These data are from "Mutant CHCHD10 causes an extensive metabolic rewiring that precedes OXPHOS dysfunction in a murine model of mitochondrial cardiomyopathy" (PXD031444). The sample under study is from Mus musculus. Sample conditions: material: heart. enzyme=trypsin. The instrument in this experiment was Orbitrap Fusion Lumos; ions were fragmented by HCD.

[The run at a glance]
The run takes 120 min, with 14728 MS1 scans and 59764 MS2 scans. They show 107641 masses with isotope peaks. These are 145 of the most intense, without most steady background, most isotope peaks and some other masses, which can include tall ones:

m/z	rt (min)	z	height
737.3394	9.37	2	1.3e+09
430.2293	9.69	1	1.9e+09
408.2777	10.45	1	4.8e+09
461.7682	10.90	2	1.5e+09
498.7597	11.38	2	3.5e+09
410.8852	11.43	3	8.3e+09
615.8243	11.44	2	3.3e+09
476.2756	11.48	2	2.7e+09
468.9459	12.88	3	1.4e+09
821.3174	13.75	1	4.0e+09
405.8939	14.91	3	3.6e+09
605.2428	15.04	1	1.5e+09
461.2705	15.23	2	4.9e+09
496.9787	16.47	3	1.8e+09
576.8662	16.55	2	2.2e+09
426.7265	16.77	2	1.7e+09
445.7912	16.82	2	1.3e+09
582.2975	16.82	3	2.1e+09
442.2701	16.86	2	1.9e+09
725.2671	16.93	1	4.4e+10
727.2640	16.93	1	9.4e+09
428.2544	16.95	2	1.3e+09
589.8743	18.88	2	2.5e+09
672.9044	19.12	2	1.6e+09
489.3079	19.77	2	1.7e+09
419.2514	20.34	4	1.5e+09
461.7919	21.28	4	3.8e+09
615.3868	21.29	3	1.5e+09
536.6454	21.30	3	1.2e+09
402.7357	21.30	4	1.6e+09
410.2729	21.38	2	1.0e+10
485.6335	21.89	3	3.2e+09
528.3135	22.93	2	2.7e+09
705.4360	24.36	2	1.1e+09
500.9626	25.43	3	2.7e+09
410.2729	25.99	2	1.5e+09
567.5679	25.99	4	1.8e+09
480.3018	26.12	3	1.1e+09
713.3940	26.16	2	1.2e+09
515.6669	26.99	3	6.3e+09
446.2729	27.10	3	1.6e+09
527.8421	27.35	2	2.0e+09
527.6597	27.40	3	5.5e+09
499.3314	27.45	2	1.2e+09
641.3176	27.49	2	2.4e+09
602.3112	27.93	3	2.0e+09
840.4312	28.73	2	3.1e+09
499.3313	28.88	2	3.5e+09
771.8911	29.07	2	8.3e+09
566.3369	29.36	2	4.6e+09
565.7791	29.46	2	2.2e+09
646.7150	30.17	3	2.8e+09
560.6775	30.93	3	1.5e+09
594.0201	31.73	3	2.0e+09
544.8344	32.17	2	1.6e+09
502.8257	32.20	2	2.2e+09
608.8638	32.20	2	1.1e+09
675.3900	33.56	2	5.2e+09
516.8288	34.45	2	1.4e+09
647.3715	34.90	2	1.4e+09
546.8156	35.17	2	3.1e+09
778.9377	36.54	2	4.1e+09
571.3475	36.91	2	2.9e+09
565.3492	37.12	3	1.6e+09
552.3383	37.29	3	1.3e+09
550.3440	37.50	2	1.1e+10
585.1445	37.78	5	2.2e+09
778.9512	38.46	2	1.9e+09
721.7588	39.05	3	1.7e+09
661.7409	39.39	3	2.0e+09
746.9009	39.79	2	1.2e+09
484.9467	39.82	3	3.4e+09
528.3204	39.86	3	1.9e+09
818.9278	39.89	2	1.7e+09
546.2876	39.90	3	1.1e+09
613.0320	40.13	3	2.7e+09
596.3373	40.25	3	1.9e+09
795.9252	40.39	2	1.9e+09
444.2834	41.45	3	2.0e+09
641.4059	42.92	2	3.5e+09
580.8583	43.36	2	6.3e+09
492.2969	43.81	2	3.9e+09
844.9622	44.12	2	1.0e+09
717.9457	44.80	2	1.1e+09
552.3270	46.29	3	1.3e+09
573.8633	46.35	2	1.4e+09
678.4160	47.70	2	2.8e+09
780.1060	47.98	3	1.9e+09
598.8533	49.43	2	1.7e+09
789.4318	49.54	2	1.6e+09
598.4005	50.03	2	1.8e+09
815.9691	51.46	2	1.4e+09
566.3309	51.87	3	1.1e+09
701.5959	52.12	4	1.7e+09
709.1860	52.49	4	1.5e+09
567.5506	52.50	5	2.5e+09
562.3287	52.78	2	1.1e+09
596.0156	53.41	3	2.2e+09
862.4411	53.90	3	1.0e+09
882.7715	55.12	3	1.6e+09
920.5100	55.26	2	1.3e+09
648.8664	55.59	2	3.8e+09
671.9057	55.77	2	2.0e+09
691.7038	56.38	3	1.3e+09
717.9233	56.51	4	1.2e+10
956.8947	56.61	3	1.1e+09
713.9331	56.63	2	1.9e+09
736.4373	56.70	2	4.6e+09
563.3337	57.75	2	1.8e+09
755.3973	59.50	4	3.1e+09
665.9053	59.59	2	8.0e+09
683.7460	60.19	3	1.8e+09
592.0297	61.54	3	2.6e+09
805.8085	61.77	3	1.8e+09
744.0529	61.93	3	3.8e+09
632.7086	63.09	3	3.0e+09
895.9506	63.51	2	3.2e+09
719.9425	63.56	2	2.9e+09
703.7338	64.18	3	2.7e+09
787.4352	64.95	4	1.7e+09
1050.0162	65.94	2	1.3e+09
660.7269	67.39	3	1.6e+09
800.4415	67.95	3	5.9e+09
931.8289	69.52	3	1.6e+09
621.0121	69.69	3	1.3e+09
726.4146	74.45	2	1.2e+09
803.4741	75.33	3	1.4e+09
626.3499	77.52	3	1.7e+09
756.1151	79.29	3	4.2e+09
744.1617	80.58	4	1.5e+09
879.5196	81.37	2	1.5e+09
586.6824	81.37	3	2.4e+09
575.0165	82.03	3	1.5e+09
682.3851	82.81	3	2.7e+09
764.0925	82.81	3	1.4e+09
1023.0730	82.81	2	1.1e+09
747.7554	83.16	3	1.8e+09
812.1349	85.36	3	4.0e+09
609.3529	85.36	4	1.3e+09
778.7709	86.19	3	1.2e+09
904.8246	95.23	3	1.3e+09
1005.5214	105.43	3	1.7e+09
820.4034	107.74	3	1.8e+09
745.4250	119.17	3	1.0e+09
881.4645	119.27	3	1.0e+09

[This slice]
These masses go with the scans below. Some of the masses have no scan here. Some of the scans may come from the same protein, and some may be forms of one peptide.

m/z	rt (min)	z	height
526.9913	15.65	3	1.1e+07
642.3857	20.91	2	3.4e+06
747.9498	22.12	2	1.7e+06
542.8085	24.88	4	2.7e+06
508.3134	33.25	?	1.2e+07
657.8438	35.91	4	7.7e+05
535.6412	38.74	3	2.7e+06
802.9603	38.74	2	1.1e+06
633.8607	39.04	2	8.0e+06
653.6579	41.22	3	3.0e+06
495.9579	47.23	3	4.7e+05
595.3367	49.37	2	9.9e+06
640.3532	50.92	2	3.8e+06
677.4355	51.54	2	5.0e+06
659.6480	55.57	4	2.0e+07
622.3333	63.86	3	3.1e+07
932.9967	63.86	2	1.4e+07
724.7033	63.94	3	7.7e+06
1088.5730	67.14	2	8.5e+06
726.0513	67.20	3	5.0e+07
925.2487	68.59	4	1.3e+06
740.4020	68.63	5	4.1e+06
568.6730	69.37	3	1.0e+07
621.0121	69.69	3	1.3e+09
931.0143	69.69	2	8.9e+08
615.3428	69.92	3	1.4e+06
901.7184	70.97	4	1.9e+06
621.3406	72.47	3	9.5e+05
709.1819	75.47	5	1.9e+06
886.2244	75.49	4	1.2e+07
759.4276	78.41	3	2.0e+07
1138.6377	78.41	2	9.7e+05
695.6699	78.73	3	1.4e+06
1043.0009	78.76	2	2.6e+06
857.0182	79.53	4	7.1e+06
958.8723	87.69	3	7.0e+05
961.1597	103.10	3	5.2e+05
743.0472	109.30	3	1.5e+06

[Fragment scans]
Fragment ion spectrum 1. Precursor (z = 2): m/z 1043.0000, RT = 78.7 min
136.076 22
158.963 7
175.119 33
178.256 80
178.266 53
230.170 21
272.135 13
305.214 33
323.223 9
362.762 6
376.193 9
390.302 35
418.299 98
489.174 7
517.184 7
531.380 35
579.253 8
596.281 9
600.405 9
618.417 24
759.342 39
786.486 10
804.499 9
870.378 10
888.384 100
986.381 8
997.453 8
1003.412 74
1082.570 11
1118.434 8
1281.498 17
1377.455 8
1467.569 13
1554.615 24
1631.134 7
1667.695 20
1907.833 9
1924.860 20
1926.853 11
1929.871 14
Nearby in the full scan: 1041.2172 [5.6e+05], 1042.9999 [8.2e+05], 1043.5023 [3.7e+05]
Likeliest peptide: (tmtpro)-LISWYDN(deam)EYGYSNR (prob. 99%)
Fragment ions: 888.384 = y7, 418.299 = b1, 1003.412 = y8, 759.342 = y6, 531.380 = b2, 390.302 = a1, 175.119 = y1, 305.214 = whole tag, 618.417 = b3, 1554.615 = y12, 136.076 = imm(Y), 1667.695 = y13, 1281.498 = y10, 272.135 = y2-NH3, 1467.569 = y11, 1082.570 = b6, 870.378 = y7-H2O, 786.486 = b4-H2O, 804.499 = b4, 596.281 = y5, 600.405 = b3-H2O, 376.193 = y3, 1118.434 = y9, 986.381 = y8-NH3, 579.253 = y5-NH3

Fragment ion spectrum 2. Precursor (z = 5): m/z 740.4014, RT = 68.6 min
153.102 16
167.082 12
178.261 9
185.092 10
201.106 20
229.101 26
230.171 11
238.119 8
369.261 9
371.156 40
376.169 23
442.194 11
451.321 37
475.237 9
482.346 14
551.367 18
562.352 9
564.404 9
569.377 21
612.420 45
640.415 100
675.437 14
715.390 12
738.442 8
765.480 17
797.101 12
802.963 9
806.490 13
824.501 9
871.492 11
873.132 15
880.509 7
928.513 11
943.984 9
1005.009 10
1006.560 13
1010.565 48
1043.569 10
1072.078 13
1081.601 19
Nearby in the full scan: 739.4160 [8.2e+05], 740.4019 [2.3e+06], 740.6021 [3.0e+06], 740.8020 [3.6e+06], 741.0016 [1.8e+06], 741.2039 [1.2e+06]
Likeliest peptide: RVIISAPSADAPMFVMGVNHEK(tmtpro)YDNSLK(tmtpro) (prob. 99%)
Fragment ions: 640.415 = b6, 1010.565 = b10, 612.420 = a6, 371.156 = int(PSAD), 451.321 = y1, 229.101 = int(PM), 376.169 = int(PMF), 569.377 = b5, 201.106 = int(PM-CO), 1081.601 = b11, 551.367 = b5-H2O, 765.480 = y4, 873.132 = y17 3+, 482.346 = b4, 1072.078 = y13 2+, 1006.560 = y12 2+, 806.490 = b8-H2O, 797.101 = y15 3+, 167.082 = int(PS-H2O), 928.513 = y10 2+, 871.492 = y9 2+, 442.194 = int(PSADA), 185.092 = int(PS), 1043.569 = y6, 562.352 = int(EK(tmtpro)), 475.237 = int(PMFV), 824.501 = b8, 802.963 = y8 2+, 564.404 = y2, 369.261 = b3, 738.442 = y7 2+, 880.509 = y5

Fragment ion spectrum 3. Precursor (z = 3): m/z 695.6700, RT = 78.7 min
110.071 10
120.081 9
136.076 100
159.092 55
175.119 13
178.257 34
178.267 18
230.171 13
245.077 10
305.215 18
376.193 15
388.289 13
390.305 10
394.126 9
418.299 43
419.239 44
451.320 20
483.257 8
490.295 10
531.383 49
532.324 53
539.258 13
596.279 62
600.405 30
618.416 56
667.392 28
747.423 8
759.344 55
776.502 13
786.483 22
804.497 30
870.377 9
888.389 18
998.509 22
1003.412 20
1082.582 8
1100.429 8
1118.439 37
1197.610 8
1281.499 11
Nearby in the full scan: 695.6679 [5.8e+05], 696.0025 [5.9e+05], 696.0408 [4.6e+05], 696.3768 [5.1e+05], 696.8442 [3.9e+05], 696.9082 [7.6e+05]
The same neutral mass as scan 1, in a different charge state and at about the same time. The peaks in common include scan 1's y1, y3, y5, y6, y7, y8, y9 and y10.
Likeliest peptide: (tmtpro)-LISWYDN(deam)EYGYSNR (prob. 99%)
Fragment ions: 136.076 = imm(Y), 596.279 = y5, 618.416 = b3, 159.092 = imm(W), 759.344 = y6, 531.383 = b2, 418.299 = b1, 1118.439 = y9, 804.497 = b4, 600.405 = b3-H2O, 786.483 = b4-H2O, 1003.412 = y8, 888.389 = y7, 305.215 = whole tag, 376.193 = y3, 175.119 = y1, 776.502 = a4, 539.258 = y4, 1281.499 = y10, 245.077 = int(N(deam)E), 390.305 = a1, 870.377 = y7-H2O, 394.126 = int(YDN(deam)), 1082.582 = b6, 1100.429 = y9-H2O, 1197.610 = b7

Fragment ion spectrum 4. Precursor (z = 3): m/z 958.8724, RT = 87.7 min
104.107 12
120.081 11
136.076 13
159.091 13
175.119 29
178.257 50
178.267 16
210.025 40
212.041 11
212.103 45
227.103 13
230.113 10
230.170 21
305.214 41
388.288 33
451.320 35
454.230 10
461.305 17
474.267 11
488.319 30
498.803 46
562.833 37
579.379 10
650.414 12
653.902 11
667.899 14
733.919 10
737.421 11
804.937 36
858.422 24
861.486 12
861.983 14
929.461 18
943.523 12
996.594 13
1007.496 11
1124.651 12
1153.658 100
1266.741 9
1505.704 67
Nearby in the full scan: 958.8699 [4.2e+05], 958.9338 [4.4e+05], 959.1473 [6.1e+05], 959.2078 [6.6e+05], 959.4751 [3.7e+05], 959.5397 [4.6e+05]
Likeliest peptide: (tmtpro)-SK(tmtpro)GDQPLC(cam)NIPIENILAVER (prob. 90%)
Fragment ions: 1153.658 = y10, 498.803 = b4 2+, 305.214 = whole tag, 562.833 = b5 2+, 804.937 = b9 2+, 175.119 = y1, 667.899 = b7 2+, 861.983 = b10 2+ isotope, 996.594 = b4, 1124.651 = b5, 943.523 = y8, 861.486 = b10 2+, 474.267 = y4, 454.230 = int(DQPL), 1266.741 = y11

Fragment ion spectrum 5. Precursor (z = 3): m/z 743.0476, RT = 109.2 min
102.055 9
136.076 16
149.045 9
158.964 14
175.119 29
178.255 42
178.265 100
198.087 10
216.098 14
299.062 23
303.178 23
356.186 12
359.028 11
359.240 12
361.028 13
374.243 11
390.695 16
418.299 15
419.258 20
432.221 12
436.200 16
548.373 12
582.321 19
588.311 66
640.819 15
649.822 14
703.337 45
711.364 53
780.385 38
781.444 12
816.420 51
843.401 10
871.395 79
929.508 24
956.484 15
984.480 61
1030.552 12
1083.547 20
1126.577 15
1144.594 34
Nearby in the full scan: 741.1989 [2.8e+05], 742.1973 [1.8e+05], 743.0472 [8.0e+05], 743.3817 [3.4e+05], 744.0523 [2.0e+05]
Likeliest peptide: (tmtpro)-NYEC(cam)LVNTLLDGVEQR (prob. 90%)
Fragment ions: 871.395 = b4, 588.311 = y5, 984.480 = b5, 711.364 = b3, 816.420 = y7, 703.337 = y6, 1144.594 = y10, 175.119 = y1, 929.508 = y8, 303.178 = y2, 1083.547 = b6, 419.258 = b1, 582.321 = b2, 136.076 = imm(Y), 1126.577 = y10-H2O, 956.484 = a5, 216.098 = int(NT), 432.221 = y3, 1030.552 = y9, 843.401 = a4, 198.087 = int(NT-H2O), 102.055 = imm(E)

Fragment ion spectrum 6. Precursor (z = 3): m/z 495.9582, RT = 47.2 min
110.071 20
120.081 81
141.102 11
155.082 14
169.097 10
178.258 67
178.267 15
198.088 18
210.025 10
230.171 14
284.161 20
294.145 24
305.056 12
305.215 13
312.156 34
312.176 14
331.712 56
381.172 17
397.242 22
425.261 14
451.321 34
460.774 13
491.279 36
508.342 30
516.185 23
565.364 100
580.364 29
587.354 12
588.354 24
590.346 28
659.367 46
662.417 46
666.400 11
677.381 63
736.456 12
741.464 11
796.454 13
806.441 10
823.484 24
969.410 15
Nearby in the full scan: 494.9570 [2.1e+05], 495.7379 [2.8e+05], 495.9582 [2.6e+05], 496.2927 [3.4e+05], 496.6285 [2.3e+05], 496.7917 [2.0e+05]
Likeliest peptide: (tmtpro)-GEVSFPGGK(tmtpro) (prob. 99%)
Fragment ions: 565.364 = y3, 120.081 = imm(F), 677.381 = b4, 331.712 = y4 2+, 659.367 = b4-H2O, 662.417 = y4, 491.279 = b2, 451.321 = y1, 508.342 = y2, 590.346 = b3, 155.082 = int(PG), 305.215 = whole tag, 806.441 = b5-H2O

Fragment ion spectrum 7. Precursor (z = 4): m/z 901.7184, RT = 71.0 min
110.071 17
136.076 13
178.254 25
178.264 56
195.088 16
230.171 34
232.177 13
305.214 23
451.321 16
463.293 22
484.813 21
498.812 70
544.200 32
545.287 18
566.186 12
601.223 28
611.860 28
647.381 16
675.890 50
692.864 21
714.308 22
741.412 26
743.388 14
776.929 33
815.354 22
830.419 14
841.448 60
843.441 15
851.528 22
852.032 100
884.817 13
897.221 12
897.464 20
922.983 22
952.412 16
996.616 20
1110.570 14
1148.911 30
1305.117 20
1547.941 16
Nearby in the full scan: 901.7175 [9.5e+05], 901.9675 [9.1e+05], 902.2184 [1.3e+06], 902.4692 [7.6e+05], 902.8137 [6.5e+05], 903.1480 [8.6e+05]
Likeliest peptide: (tmtpro)-K(tmtpro)MGAPEAGMAEYLFDK(tmtpro)HTLGHGDES (prob. 99%)
Fragment ions: 498.812 = b4 2+, 841.448 = b11 2+, 675.890 = b8 2+, 776.929 = b10 2+, 544.200 = y5, 601.223 = y6, 611.860 = b6 2+, 741.412 = b9 2+, 305.214 = whole tag, 815.354 = y8, 922.983 = b12 2+, 851.528 = b2-NH3, 463.293 = b3 2+, 714.308 = y7, 692.864 = y10 2+, 897.464 = precursor-NH3 4+, 996.616 = b4, 110.071 = imm(H), 647.381 = b7 2+, 952.412 = y9, 195.088 = int(GH), 1110.570 = b15 2+, 884.817 = b16 3+, 136.076 = imm(Y), 897.221 = precursor-H2O 4+

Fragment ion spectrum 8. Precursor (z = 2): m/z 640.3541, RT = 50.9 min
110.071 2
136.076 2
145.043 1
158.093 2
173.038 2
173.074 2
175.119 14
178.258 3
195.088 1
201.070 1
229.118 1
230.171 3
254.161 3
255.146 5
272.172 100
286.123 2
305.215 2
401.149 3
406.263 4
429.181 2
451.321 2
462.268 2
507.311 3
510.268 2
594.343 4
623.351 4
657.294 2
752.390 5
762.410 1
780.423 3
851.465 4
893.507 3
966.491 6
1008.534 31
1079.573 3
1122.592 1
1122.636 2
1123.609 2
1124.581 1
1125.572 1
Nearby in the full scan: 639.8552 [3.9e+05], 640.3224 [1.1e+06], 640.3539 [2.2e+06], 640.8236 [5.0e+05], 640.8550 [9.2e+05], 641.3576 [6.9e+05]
Likeliest peptide: (tmtpro)-TTSWLDPR (prob. 95%)
Fragment ions: 272.172 = y2, 1008.534 = b6, 175.119 = y1, 255.146 = y2-NH3, 594.343 = b3, 406.263 = b1, 780.423 = b4, 254.161 = y2-H2O, 893.507 = b5, 507.311 = b2, 305.215 = whole tag, 158.093 = y1-NH3, 229.118 = int(LD), 762.410 = b4-H2O

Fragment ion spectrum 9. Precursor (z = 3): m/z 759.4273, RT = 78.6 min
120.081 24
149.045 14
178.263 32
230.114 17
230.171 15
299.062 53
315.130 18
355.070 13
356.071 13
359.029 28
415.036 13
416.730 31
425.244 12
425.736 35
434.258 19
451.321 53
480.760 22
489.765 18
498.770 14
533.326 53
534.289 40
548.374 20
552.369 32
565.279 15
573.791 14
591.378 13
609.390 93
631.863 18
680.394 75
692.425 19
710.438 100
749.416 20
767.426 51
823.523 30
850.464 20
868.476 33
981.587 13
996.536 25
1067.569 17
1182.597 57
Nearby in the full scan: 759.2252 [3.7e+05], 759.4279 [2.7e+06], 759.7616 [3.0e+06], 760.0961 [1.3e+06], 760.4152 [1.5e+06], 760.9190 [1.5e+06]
Likeliest peptide: (tmtpro)-EVFSTQADLSAITGTK(tmtpro) (prob. 99%)
Fragment ions: 710.438 = y4, 609.390 = y3, 680.394 = b3, 1182.597 = b8, 533.326 = b2, 451.321 = y1, 767.426 = b4, 868.476 = b5, 552.369 = y2, 823.523 = y5, 996.536 = b6, 120.081 = imm(F), 749.416 = b4-H2O, 850.464 = b5-H2O, 692.425 = y4-H2O, 434.258 = b1, 315.130 = int(QAD), 631.863 = y10-H2O 2+, 1067.569 = b7, 230.114 = int(TQ), 981.587 = y7, 591.378 = y3-H2O

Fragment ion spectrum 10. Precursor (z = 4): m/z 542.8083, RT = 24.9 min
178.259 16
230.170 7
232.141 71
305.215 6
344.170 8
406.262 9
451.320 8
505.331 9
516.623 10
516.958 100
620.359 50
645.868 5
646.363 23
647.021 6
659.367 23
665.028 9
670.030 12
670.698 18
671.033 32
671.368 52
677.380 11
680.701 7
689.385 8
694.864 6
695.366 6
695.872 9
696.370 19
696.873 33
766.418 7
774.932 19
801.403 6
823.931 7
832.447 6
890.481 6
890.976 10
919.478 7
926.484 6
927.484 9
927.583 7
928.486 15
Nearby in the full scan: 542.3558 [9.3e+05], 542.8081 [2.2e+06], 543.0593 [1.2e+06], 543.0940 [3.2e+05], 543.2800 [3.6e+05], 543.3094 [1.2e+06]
Likeliest peptide: (tmtpro)-TVDGPSGK(tmtpro)LW(ox)RDGR (prob. 35%)
Fragment ions: 516.958 = y11 3+, 232.141 = y2, 620.359 = b3, 646.363 = b12 3+, 659.367 = b4-H2O, 774.932 = y11 2+, 677.380 = b4, 406.262 = b1, 505.331 = b2, 344.170 = y5-H2O 2+, 689.385 = y9-NH3 2+, 766.418 = y11-NH3 2+, 823.931 = y12-NH3 2+, 832.447 = y12 2+, 801.403 = y6-NH3, 305.215 = whole tag, 645.868 = y8-NH3 2+

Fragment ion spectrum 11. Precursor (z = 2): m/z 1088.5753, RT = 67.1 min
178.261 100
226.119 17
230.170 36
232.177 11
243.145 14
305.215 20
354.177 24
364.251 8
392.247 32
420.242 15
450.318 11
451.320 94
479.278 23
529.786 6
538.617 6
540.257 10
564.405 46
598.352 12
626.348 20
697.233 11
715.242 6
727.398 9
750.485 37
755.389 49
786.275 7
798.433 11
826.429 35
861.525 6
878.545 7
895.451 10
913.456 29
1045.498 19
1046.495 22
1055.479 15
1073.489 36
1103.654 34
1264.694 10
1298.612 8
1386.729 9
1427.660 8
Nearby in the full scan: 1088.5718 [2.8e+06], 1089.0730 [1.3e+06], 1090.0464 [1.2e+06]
Likeliest peptide: (tmtpro)-SSFEASC(cam)PQQWIK(tmtpro) (prob. 99%)
Fragment ions: 451.320 = y1, 755.389 = b4, 564.405 = y2, 750.485 = y3, 1073.489 = b7, 826.429 = b5, 1103.654 = y6, 392.247 = b1, 913.456 = b6, 354.177 = int(PQQ), 479.278 = b2, 1046.495 = a7 isotope, 626.348 = b3, 305.215 = whole tag, 1045.498 = a7, 226.119 = int(PQ), 1055.479 = b7-H2O, 598.352 = a3, 798.433 = a5, 895.451 = b6-H2O, 540.257 = int(PQQW), 727.398 = a4, 1298.612 = b9, 364.251 = a1, 878.545 = y4, 861.525 = y4-NH3

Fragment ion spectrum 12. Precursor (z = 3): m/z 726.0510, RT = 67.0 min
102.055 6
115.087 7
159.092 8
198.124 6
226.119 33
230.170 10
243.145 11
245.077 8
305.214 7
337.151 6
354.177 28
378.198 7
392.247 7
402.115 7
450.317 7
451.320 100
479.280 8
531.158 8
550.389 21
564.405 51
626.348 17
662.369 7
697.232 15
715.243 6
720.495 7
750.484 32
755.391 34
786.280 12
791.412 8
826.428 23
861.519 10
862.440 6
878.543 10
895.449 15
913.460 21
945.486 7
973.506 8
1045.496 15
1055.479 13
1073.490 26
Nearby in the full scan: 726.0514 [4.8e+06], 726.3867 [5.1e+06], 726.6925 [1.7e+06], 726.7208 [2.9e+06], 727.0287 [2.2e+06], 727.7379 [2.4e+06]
The same neutral mass as scan 11, in a different charge state and at about the same time. The peaks in common include that scan's b4, b5, b6, b7, y1, y2, y3 and y4.
Likeliest peptide: (tmtpro)-SSFEASC(cam)PQQWIK(tmtpro) (prob. 99%)
Fragment ions: 451.320 = y1, 564.405 = y2, 755.391 = b4, 226.119 = int(PQ), 750.484 = y3, 354.177 = int(PQQ), 1073.490 = b7, 826.428 = b5, 913.460 = b6, 626.348 = b3, 895.449 = b6-H2O, 1045.496 = a7, 1055.479 = b7-H2O, 878.543 = y4, 861.519 = y4-NH3, 159.092 = imm(W), 479.280 = b2, 305.214 = whole tag, 392.247 = b1, 102.055 = imm(E), 198.124 = int(PQ-CO)

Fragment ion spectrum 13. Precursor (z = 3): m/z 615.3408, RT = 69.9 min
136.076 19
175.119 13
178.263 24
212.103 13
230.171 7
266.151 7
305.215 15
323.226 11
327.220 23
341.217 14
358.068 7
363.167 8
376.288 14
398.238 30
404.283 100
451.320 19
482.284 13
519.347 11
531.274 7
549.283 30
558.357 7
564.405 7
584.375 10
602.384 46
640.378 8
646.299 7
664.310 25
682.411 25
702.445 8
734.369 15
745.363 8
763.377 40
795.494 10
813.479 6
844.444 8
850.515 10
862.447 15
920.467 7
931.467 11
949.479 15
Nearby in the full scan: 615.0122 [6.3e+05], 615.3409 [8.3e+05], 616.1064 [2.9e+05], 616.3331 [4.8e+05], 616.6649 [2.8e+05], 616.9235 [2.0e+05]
Likeliest peptide: (tmtpro)-VPTPN(-nh3)VSVVDLTC(cam)R (prob. 25%)
Fragment ions: 404.283 = b1, 602.384 = b3, 763.377 = y6, 549.283 = y4, 664.310 = y5, 949.479 = y8, 862.447 = y7, 305.215 = whole tag, 376.288 = a1, 175.119 = y1, 931.467 = y8-H2O, 584.375 = b3-H2O, 745.363 = y6-H2O, 844.444 = y7-H2O, 531.274 = y4-H2O, 646.299 = y5-H2O

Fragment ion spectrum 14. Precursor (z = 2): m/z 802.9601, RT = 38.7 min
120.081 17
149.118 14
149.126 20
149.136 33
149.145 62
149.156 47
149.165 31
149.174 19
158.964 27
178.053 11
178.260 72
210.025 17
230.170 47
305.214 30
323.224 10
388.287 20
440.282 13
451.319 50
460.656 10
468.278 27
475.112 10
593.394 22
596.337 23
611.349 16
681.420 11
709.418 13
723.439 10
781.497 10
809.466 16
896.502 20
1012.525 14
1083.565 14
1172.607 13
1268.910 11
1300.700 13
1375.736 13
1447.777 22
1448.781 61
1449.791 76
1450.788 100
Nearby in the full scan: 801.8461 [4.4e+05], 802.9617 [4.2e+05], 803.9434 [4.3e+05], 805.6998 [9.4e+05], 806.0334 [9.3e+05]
Likeliest peptide: (tmtpro)-YQLSSEAAK(tmtpro) (prob. 99%)
Fragment ions: 451.319 = y1, 305.214 = whole tag, 468.278 = b1, 596.337 = b2, 593.394 = y3, 896.502 = y6, 809.466 = y5, 1083.565 = b7, 1012.525 = b6, 440.282 = a1, 709.418 = b3, 681.420 = a3

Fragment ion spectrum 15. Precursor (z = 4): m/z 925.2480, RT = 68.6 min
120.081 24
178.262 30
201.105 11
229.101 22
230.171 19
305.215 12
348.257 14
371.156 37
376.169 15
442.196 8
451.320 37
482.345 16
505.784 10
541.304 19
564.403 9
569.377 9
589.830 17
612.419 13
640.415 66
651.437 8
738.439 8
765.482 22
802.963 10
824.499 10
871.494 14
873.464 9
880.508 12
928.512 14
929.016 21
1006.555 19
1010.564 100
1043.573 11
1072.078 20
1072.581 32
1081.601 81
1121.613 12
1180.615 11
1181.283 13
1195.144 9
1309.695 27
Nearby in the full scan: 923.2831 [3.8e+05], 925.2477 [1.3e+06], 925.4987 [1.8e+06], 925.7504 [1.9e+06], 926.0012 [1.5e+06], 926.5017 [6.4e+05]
The same neutral mass as scan 2, in a different charge state and at about the same time. The peaks in common include that scan's y5, y6, y7 2+, y8 2+, y9 2+, y10 2+, y12 2+ and y13 2+.
Likeliest peptide: RVIISAPSADAPMFVMGVNHEK(tmtpro)YDNSLK(tmtpro) (prob. 99%)
Fragment ions: 1010.564 = b10, 1081.601 = b11, 640.415 = b6, 451.320 = y1, 371.156 = int(PSAD), 1072.581 = y13 2+ isotope, 1309.695 = b13, 120.081 = b2-NH3 2+, 229.101 = int(PM), 765.482 = y4, 929.016 = y10 2+ isotope, 1072.078 = y13 2+, 1006.555 = y12 2+, 541.304 = b11 2+, 589.830 = b12 2+, 482.345 = b4, 376.169 = int(PMF), 871.494 = y9 2+, 928.512 = y10 2+, 612.419 = a6, 880.508 = y5, 305.215 = whole tag, 1121.613 = y14 2+, 201.105 = int(PM-CO), 1043.573 = y6, 802.963 = y8 2+, 824.499 = b8, 505.784 = b10 2+, 564.403 = y2, 569.377 = b5, 1195.144 = y15 2+, 442.196 = int(PSADA), 651.437 = y3, 738.439 = y7 2+

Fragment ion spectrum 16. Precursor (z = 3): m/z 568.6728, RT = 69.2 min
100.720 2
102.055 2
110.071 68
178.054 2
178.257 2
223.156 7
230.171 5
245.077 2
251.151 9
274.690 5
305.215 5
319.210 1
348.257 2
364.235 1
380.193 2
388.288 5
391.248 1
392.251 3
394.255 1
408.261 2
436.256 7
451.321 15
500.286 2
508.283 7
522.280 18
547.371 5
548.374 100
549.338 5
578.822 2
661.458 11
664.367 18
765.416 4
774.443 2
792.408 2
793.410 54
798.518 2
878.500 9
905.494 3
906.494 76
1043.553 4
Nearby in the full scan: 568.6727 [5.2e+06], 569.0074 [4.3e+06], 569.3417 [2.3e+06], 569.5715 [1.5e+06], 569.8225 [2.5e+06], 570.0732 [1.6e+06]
Likeliest peptide: (tmtpro)-MIDELHLPK(tmtpro) (prob. 99%)
Fragment ions: 548.374 = y2, 906.494 = b5, 110.071 = imm(H), 793.410 = b4, 664.367 = b3, 522.280 = b6 2+, 451.321 = y1, 661.458 = y3, 878.500 = a5, 251.151 = int(LH), 223.156 = int(LH-CO), 436.256 = b1, 274.690 = y2 2+, 305.215 = whole tag, 549.338 = b2, 765.416 = a4, 1043.553 = b6, 380.193 = int(ELH), 798.518 = y4, 245.077 = int(DE), 408.261 = a1, 578.822 = b7 2+, 102.055 = imm(E), 364.235 = int(LHL), 391.248 = y4-NH3 2+

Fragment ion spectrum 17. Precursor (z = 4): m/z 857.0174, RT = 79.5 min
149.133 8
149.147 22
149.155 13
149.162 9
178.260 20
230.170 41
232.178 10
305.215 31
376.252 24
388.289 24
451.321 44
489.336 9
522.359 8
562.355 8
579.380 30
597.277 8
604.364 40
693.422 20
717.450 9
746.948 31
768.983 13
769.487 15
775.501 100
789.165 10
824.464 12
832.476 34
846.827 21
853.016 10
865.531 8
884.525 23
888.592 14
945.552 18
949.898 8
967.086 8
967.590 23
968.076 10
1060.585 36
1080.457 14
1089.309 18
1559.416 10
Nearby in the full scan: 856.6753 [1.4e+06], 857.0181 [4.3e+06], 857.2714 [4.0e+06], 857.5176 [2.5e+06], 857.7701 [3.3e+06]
Likeliest peptide: (tmtpro)-ALDIDLDK(tmtpro)PLADSEK(tmtpro)LPVQK(tmtpro) (prob. 99%)
Fragment ions: 775.501 = y4, 451.321 = y1, 604.364 = b3, 1060.585 = b7, 832.476 = b5, 746.948 = b8 2+, 305.215 = whole tag, 579.380 = y2, 376.252 = b1, 945.552 = b6, 769.487 = y8 2+ isotope, 888.592 = y5, 768.983 = y8 2+, 789.165 = y13 3+, 853.016 = y10-H2O 2+, 489.336 = b2, 717.450 = b4, 967.086 = y12 2+, 562.355 = y2-NH3

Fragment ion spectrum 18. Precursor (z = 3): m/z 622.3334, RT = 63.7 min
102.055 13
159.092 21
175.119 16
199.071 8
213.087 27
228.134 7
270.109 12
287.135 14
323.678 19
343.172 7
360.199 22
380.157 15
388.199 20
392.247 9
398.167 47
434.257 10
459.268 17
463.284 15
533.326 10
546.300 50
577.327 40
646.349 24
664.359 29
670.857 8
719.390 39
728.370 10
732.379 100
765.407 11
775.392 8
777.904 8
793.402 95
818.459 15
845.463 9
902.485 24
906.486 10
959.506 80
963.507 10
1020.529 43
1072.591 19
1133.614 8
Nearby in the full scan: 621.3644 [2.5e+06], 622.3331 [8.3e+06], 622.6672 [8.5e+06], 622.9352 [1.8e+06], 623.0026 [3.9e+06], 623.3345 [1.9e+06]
Likeliest peptide: (tmtpro)-SANSELGGIWSVGQR (prob. 99%)
Fragment ions: 732.379 = y6, 793.402 = b5, 959.506 = y9, 546.300 = y5, 1020.529 = b8, 577.327 = b3, 664.359 = b4, 646.349 = b4-H2O, 902.485 = y8, 360.199 = y3, 159.092 = imm(W), 1072.591 = y10, 459.268 = y4, 175.119 = y1, 463.284 = b2, 102.055 = imm(E), 765.407 = a5, 728.370 = y14-H2O 2+, 963.507 = b7, 906.486 = b6, 845.463 = y7, 392.247 = b1, 1133.614 = b9, 775.392 = b5-H2O, 228.134 = int(LGG), 343.172 = y3-NH3

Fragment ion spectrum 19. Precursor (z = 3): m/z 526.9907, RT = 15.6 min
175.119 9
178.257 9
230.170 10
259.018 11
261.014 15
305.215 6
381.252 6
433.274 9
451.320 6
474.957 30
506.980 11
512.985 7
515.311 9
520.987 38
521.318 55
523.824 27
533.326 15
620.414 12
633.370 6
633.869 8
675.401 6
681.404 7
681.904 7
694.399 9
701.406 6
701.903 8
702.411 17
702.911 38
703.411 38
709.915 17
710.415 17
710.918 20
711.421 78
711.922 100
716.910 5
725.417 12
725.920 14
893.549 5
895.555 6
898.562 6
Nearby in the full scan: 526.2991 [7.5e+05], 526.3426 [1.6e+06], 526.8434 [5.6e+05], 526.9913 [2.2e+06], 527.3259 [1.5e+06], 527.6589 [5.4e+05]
Likeliest peptide: (tmtpro)-IDREGK(tmtpro)PR (prob. 90%)
Fragment ions: 521.318 = precursor-NH3 3+, 520.987 = precursor-H2O 3+, 523.824 = y6 2+, 533.326 = b2, 694.399 = b7-NH3 2+, 515.311 = b2-H2O, 175.119 = y1, 381.252 = y4 2+, 305.215 = whole tag

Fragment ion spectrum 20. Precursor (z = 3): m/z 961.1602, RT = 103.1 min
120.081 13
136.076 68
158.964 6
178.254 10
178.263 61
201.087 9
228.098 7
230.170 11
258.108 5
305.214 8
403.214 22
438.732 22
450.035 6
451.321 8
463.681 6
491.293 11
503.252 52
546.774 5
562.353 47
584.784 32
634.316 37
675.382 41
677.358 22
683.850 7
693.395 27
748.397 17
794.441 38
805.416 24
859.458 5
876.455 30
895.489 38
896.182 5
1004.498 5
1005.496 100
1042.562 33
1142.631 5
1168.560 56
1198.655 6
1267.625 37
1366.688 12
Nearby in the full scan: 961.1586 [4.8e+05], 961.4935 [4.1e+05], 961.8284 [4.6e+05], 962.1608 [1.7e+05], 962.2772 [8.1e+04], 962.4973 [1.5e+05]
Likeliest peptide: (tmtpro)-WGEAGAEYVVESTGVFTTME(-h2o)K(tmtpro) (prob. 90%)
Fragment ions: 1005.496 = b7, 136.076 = imm(Y), 1168.560 = b8, 562.353 = y2, 675.382 = y3-H2O, 794.441 = y4, 895.489 = y5, 1267.625 = b9, 1042.562 = y6, 876.455 = b6, 693.395 = y3, 805.416 = b5, 677.358 = b3, 748.397 = b4, 120.081 = imm(F), 1366.688 = b10, 491.293 = b1, 201.087 = int(EA), 451.321 = y1, 305.214 = whole tag, 1198.655 = y8, 258.108 = int(GEA)

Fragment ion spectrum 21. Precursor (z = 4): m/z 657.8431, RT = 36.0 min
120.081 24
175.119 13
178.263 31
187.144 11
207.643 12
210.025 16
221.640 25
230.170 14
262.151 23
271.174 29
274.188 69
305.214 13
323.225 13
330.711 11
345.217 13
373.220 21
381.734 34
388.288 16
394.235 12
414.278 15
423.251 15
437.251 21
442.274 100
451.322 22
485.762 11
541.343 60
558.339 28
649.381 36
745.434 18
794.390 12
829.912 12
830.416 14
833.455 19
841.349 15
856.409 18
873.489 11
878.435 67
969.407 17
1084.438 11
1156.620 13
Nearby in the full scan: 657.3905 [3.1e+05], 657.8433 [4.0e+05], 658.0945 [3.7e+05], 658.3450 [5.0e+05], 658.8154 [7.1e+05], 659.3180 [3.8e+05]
Likeliest peptide: (tmtpro)-HVFGQPAK(tmtpro)ADQC(cam)YEDVR (prob. 99%)
Fragment ions: 442.274 = b1, 274.188 = y2, 878.435 = y12 2+, 541.343 = b2, 271.174 = b2 2+, 221.640 = b1 2+, 120.081 = imm(F), 373.220 = b4 2+, 437.251 = b5 2+, 745.434 = b4, 969.407 = y7, 414.278 = a1, 841.349 = y6, 830.416 = y11 2+ isotope, 175.119 = y1, 305.214 = whole tag, 829.912 = y11 2+, 794.390 = y10 2+, 1084.438 = y8, 873.489 = b5

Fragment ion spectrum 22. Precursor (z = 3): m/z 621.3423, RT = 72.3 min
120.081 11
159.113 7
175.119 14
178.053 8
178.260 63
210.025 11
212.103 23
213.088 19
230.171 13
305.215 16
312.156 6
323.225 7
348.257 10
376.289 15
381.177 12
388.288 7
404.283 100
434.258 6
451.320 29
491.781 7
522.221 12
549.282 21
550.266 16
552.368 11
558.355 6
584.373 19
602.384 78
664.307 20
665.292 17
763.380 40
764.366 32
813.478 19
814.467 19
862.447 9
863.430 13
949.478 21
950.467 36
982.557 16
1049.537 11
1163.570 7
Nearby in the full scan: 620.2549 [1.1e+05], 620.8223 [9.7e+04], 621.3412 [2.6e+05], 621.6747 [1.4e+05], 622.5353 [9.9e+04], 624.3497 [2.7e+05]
Likeliest peptide: (tmtpro)-VPTPN(deam)VSVVDLTC(cam)R (prob. 90%)
Fragment ions: 404.283 = b1, 602.384 = b3, 763.380 = y6, 549.282 = y4, 949.478 = y8, 664.307 = y5, 814.467 = b5, 213.088 = int(PN(deam)), 584.373 = b3-H2O, 982.557 = b7-H2O, 305.215 = whole tag, 376.289 = a1, 175.119 = y1, 862.447 = y7, 1163.570 = y10, 312.156 = int(PN(deam)V)

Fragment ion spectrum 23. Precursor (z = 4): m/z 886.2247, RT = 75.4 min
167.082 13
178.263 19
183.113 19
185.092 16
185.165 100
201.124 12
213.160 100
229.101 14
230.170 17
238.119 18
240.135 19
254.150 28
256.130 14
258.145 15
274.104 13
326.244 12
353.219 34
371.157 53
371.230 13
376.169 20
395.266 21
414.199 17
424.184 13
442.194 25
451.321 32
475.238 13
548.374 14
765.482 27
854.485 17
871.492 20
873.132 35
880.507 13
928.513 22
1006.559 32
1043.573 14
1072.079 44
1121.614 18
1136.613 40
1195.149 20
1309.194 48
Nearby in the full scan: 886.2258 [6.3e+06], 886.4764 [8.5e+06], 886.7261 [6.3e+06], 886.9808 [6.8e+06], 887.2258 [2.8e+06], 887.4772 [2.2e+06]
Relative to scan 15, the neutral mass is about 156.09 Da lighter. Recurring here: that scan's y5, y6, y9 2+, y10 2+, y12 2+, y13 2+, y14 2+ and y15 2+. Shifted by that mass: that scan's b4 to 326.244 (b3 here).
Likeliest peptide: VIISAPSADAPMFVMGVNHEK(tmtpro)YDNSLK(tmtpro) (prob. 99%)
Fragment ions: 213.160 = b2, 185.165 = a2, 371.157 = int(PSAD), 1309.194 = y17 2+, 1072.079 = y13 2+, 873.132 = y17 3+, 451.321 = y1, 1006.559 = y12 2+, 765.482 = y4, 442.194 = int(PSADA), 928.513 = y10 2+, 395.266 = b4-H2O, 376.169 = int(PMF), 871.492 = y9 2+, 1195.149 = y15 2+, 183.113 = int(IS-H2O), 238.119 = int(SAP-H2O), 1121.614 = y14 2+, 185.092 = int(PS), 1043.573 = y6, 229.101 = int(PM), 256.130 = int(SAP), 475.238 = int(PMFV), 274.104 = int(SAD), 880.507 = y5, 167.082 = int(PS-H2O), 326.244 = b3, 201.124 = int(IS)

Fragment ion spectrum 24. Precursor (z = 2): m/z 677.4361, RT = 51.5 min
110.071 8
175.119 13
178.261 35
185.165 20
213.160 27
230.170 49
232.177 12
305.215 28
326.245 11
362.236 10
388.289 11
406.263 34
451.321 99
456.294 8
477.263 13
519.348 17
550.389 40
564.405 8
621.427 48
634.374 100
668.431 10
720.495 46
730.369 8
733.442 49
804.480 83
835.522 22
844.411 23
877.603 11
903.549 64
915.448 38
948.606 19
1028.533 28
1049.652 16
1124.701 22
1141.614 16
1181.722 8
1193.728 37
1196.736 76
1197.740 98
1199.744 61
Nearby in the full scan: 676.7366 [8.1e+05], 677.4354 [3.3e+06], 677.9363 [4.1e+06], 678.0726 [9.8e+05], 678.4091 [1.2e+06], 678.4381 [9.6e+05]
Likeliest peptide: (tmtpro)-TLDVAVK(tmtpro) (prob. 99%)
Fragment ions: 634.374 = b3, 451.321 = y1, 804.480 = b5, 903.549 = b6, 733.442 = b4, 621.427 = y3, 720.495 = y4, 550.389 = y2, 406.263 = b1, 305.215 = whole tag, 835.522 = y5, 948.606 = y6, 519.348 = b2, 668.431 = precursor-H2O 2+

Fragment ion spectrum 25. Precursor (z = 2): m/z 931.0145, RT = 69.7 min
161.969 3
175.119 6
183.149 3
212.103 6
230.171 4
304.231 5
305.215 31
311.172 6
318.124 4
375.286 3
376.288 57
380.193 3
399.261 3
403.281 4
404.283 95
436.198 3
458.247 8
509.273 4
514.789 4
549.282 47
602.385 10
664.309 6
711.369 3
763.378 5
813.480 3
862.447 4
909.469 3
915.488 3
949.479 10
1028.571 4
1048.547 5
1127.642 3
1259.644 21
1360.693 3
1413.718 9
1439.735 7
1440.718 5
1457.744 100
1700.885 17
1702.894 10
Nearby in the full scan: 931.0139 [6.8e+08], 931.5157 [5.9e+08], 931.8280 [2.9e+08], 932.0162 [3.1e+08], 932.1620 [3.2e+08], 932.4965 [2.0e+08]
Relative to scan 22, the neutral mass is about 0.99 Da lighter. Recurring here: that scan's b1, b3, y1, y4, y5, y6, y7 and y8. Moved by the same mass: scan 22's b5 to 813.480.
Likeliest peptide: (tmtpro)-VPTPNVSVVDLTC(cam)R (prob. 99%)
Fragment ions: 1457.744 = y13, 404.283 = b1, 376.288 = a1, 549.282 = y4, 305.215 = whole tag, 1259.644 = y11, 949.479 = y8, 602.385 = b3, 1439.735 = y13-H2O, 311.172 = int(PNV), 212.103 = int(PN), 175.119 = y1, 664.309 = y5, 1048.547 = y9, 1440.718 = y13-NH3, 763.378 = y6, 318.124 = y2-NH3, 509.273 = int(PTPNV), 862.447 = y7, 436.198 = y3, 1360.693 = y12, 813.480 = b5

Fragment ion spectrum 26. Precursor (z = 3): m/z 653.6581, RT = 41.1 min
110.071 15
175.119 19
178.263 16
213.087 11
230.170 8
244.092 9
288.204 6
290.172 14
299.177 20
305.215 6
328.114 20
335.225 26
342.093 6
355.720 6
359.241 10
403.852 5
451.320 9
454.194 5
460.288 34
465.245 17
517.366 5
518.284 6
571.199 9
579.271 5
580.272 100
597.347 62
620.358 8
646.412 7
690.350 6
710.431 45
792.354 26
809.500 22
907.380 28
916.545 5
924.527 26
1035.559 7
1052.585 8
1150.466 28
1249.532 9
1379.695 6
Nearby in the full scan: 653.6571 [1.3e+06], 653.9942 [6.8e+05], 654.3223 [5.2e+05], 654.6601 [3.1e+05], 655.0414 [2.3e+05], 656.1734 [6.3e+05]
Likeliest peptide: (tmtpro)-C(cam)DPDDQDVIHTALR (prob. 99%)
Fragment ions: 580.272 = b2, 597.347 = y5, 710.431 = y6, 460.288 = y4, 907.380 = b5, 1150.466 = b7, 924.527 = y8, 792.354 = b4, 809.500 = y7, 328.114 = int(DPD), 299.177 = y5 2+, 175.119 = y1, 465.245 = b1, 110.071 = imm(H), 290.172 = y5-H2O 2+, 213.087 = int(DP), 359.241 = y3, 571.199 = int(PDDQD), 1249.532 = b8, 244.092 = int(DQ), 1052.585 = y9, 1035.559 = y9-NH3, 518.284 = y9-NH3 2+, 288.204 = y2, 1379.695 = y12, 690.350 = y12 2+, 305.215 = whole tag, 355.720 = y6 2+

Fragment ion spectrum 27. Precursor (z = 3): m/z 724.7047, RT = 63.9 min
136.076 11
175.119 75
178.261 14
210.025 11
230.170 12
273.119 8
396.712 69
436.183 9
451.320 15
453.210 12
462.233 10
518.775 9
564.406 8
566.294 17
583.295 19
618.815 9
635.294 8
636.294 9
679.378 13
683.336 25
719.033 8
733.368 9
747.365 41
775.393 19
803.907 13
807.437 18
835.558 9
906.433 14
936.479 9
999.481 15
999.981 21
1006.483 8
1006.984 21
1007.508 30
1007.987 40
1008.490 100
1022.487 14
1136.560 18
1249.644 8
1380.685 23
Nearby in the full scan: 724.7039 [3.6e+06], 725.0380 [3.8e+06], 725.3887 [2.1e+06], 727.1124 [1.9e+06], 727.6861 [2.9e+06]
Likeliest peptide: (tmtpro)-SREDMIEAEQIIYDR (prob. 99%)
Fragment ions: 175.119 = y1, 396.712 = b4 2+, 747.365 = b10 2+, 1007.508 = y8, 683.336 = b9 2+, 1380.685 = y11, 583.295 = b7 2+, 775.393 = b4-NH3, 1136.560 = y9, 807.437 = y6, 566.294 = y4, 906.433 = b5-NH3, 679.378 = y5, 803.907 = b11 2+, 453.210 = y3, 136.076 = imm(Y), 462.233 = b5 2+, 618.815 = b8 2+, 436.183 = y3-NH3, 936.479 = y7, 518.775 = b6 2+, 1249.644 = y10, 273.119 = y2-NH3, 719.033 = precursor-NH3 3+

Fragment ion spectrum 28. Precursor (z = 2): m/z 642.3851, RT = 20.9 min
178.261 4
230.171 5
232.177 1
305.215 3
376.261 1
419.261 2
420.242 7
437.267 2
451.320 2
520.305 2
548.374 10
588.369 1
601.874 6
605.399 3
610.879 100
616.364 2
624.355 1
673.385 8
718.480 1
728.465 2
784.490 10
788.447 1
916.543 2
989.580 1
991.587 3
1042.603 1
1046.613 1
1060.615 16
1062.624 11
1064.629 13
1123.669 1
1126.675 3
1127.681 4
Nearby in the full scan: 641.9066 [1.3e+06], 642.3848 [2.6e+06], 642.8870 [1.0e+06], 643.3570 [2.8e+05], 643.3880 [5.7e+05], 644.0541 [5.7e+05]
Likeliest peptide: no reliable match

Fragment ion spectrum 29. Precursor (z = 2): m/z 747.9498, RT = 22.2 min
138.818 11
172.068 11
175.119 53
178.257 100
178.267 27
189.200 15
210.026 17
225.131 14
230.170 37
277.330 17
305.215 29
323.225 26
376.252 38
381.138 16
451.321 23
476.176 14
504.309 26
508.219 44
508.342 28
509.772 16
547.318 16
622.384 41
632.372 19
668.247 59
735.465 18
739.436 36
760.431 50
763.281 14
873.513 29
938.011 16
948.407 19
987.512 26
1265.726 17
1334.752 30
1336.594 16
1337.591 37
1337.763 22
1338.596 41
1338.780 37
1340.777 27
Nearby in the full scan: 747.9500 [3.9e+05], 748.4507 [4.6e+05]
Likeliest peptide: (tmtpro)-AQQQLNGK(tmtpro) (prob. 99%)
Fragment ions: 760.431 = b4, 622.384 = y3, 376.252 = b1, 739.436 = precursor-NH3 2+, 873.513 = b5, 305.215 = whole tag, 508.342 = y2, 504.309 = b2, 451.321 = y1, 632.372 = b3, 735.465 = y4

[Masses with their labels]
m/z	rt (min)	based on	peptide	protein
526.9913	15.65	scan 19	(tmtpro)-IDREGK(tmtpro)PR	Rps12
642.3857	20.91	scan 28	no label	-
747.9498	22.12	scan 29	(tmtpro)-AQQQLNGK(tmtpro)	Slk
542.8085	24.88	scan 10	(tmtpro)-TVDGPSGK(tmtpro)LW(ox)RDGR (only a guess)	Gapdh, if the peptide is right
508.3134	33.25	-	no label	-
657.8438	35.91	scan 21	(tmtpro)-HVFGQPAK(tmtpro)ADQC(cam)YEDVR	Coro1a
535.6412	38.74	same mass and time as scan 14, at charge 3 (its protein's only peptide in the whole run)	(tmtpro)-YQLSSEAAK(tmtpro)	Vps45 (rests on one peptide)
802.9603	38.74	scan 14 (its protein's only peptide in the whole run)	(tmtpro)-YQLSSEAAK(tmtpro)	Vps45 (rests on one peptide)
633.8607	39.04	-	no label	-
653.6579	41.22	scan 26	(tmtpro)-C(cam)DPDDQDVIHTALR	Nudt8
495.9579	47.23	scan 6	(tmtpro)-GEVSFPGGK(tmtpro)	Nudt8
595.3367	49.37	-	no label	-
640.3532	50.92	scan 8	(tmtpro)-TTSWLDPR	Yap1 (or a close relative)
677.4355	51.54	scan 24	(tmtpro)-TLDVAVK(tmtpro)	Esyt2
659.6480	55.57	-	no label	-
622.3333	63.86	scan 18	(tmtpro)-SANSELGGIWSVGQR	Cops8
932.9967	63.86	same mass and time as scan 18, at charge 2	(tmtpro)-SANSELGGIWSVGQR	Cops8
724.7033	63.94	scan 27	(tmtpro)-SREDMIEAEQIIYDR	Psme4
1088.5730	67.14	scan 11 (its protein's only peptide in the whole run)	(tmtpro)-SSFEASC(cam)PQQWIK(tmtpro)	Coa6 (rests on one peptide)
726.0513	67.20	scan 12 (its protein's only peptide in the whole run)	(tmtpro)-SSFEASC(cam)PQQWIK(tmtpro)	Coa6 (rests on one peptide)
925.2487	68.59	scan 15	RVIISAPSADAPMFVMGVNHEK(tmtpro)YDNSLK(tmtpro)	Gapdh
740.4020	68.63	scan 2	RVIISAPSADAPMFVMGVNHEK(tmtpro)YDNSLK(tmtpro)	Gapdh
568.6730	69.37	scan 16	(tmtpro)-MIDELHLPK(tmtpro)	Serpina3n
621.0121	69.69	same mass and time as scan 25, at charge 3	(tmtpro)-VPTPNVSVVDLTC(cam)R	Gapdh (or a close relative)
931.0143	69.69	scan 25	(tmtpro)-VPTPNVSVVDLTC(cam)R	Gapdh (or a close relative)
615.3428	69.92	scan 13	(tmtpro)-VPTPN(-nh3)VSVVDLTC(cam)R (only a guess)	Gapdh (or a close relative), if the peptide is right
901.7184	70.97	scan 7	(tmtpro)-K(tmtpro)MGAPEAGMAEYLFDK(tmtpro)HTLGHGDES	Fth1
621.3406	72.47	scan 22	(tmtpro)-VPTPN(deam)VSVVDLTC(cam)R	Gapdh (or a close relative)
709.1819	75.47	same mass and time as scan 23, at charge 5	VIISAPSADAPMFVMGVNHEK(tmtpro)YDNSLK(tmtpro)	Gapdh
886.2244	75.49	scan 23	VIISAPSADAPMFVMGVNHEK(tmtpro)YDNSLK(tmtpro)	Gapdh
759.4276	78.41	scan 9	(tmtpro)-EVFSTQADLSAITGTK(tmtpro)	Serpina3n (or a close relative)
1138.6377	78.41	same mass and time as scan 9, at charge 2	(tmtpro)-EVFSTQADLSAITGTK(tmtpro)	Serpina3n (or a close relative)
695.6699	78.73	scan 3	(tmtpro)-LISWYDN(deam)EYGYSNR	Gapdh
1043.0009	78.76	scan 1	(tmtpro)-LISWYDN(deam)EYGYSNR	Gapdh
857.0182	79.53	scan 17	(tmtpro)-ALDIDLDK(tmtpro)PLADSEK(tmtpro)LPVQK(tmtpro)	Ap3d1
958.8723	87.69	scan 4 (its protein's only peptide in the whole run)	(tmtpro)-SK(tmtpro)GDQPLC(cam)NIPIENILAVER	Rasa3 (rests on one peptide)
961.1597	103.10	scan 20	(tmtpro)-WGEAGAEYVVESTGVFTTME(-h2o)K(tmtpro)	Gapdh
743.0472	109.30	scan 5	(tmtpro)-NYEC(cam)LVNTLLDGVEQR	Psme4

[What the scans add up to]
- Scans 1, 2, 3, 15, 20, 22, 23 and 25: 5 peptides of Glyceraldehyde-3-phosphate dehydrogenase (Gapdh, P16858). These scans cover residues 85-105, 116-143, 233-246 and 308-321 of its 333 residues. 1 of the peptides could also come from a close relative. Scans 10 and 13 may belong here too.
- Scans 5 and 27: 2 peptides of Proteasome activator complex subunit 4 (Psme4, Q5SSW2). These scans cover residues 1142-1157 and 1298-1312 of its 1843 residues.
- Scans 6 and 26: 2 peptides of Mitochondrial coenzyme A diphosphatase NUDT8 (Nudt8, Q9CR24). These scans cover residues 62-84 of its 210 residues.
- Scans 9 and 16: 2 peptides of Serine protease inhibitor A3N (Serpina3n, Q91WP6). These scans cover residues 305-313 and 333-348 of its 418 residues. 1 of the peptides could also come from a close relative.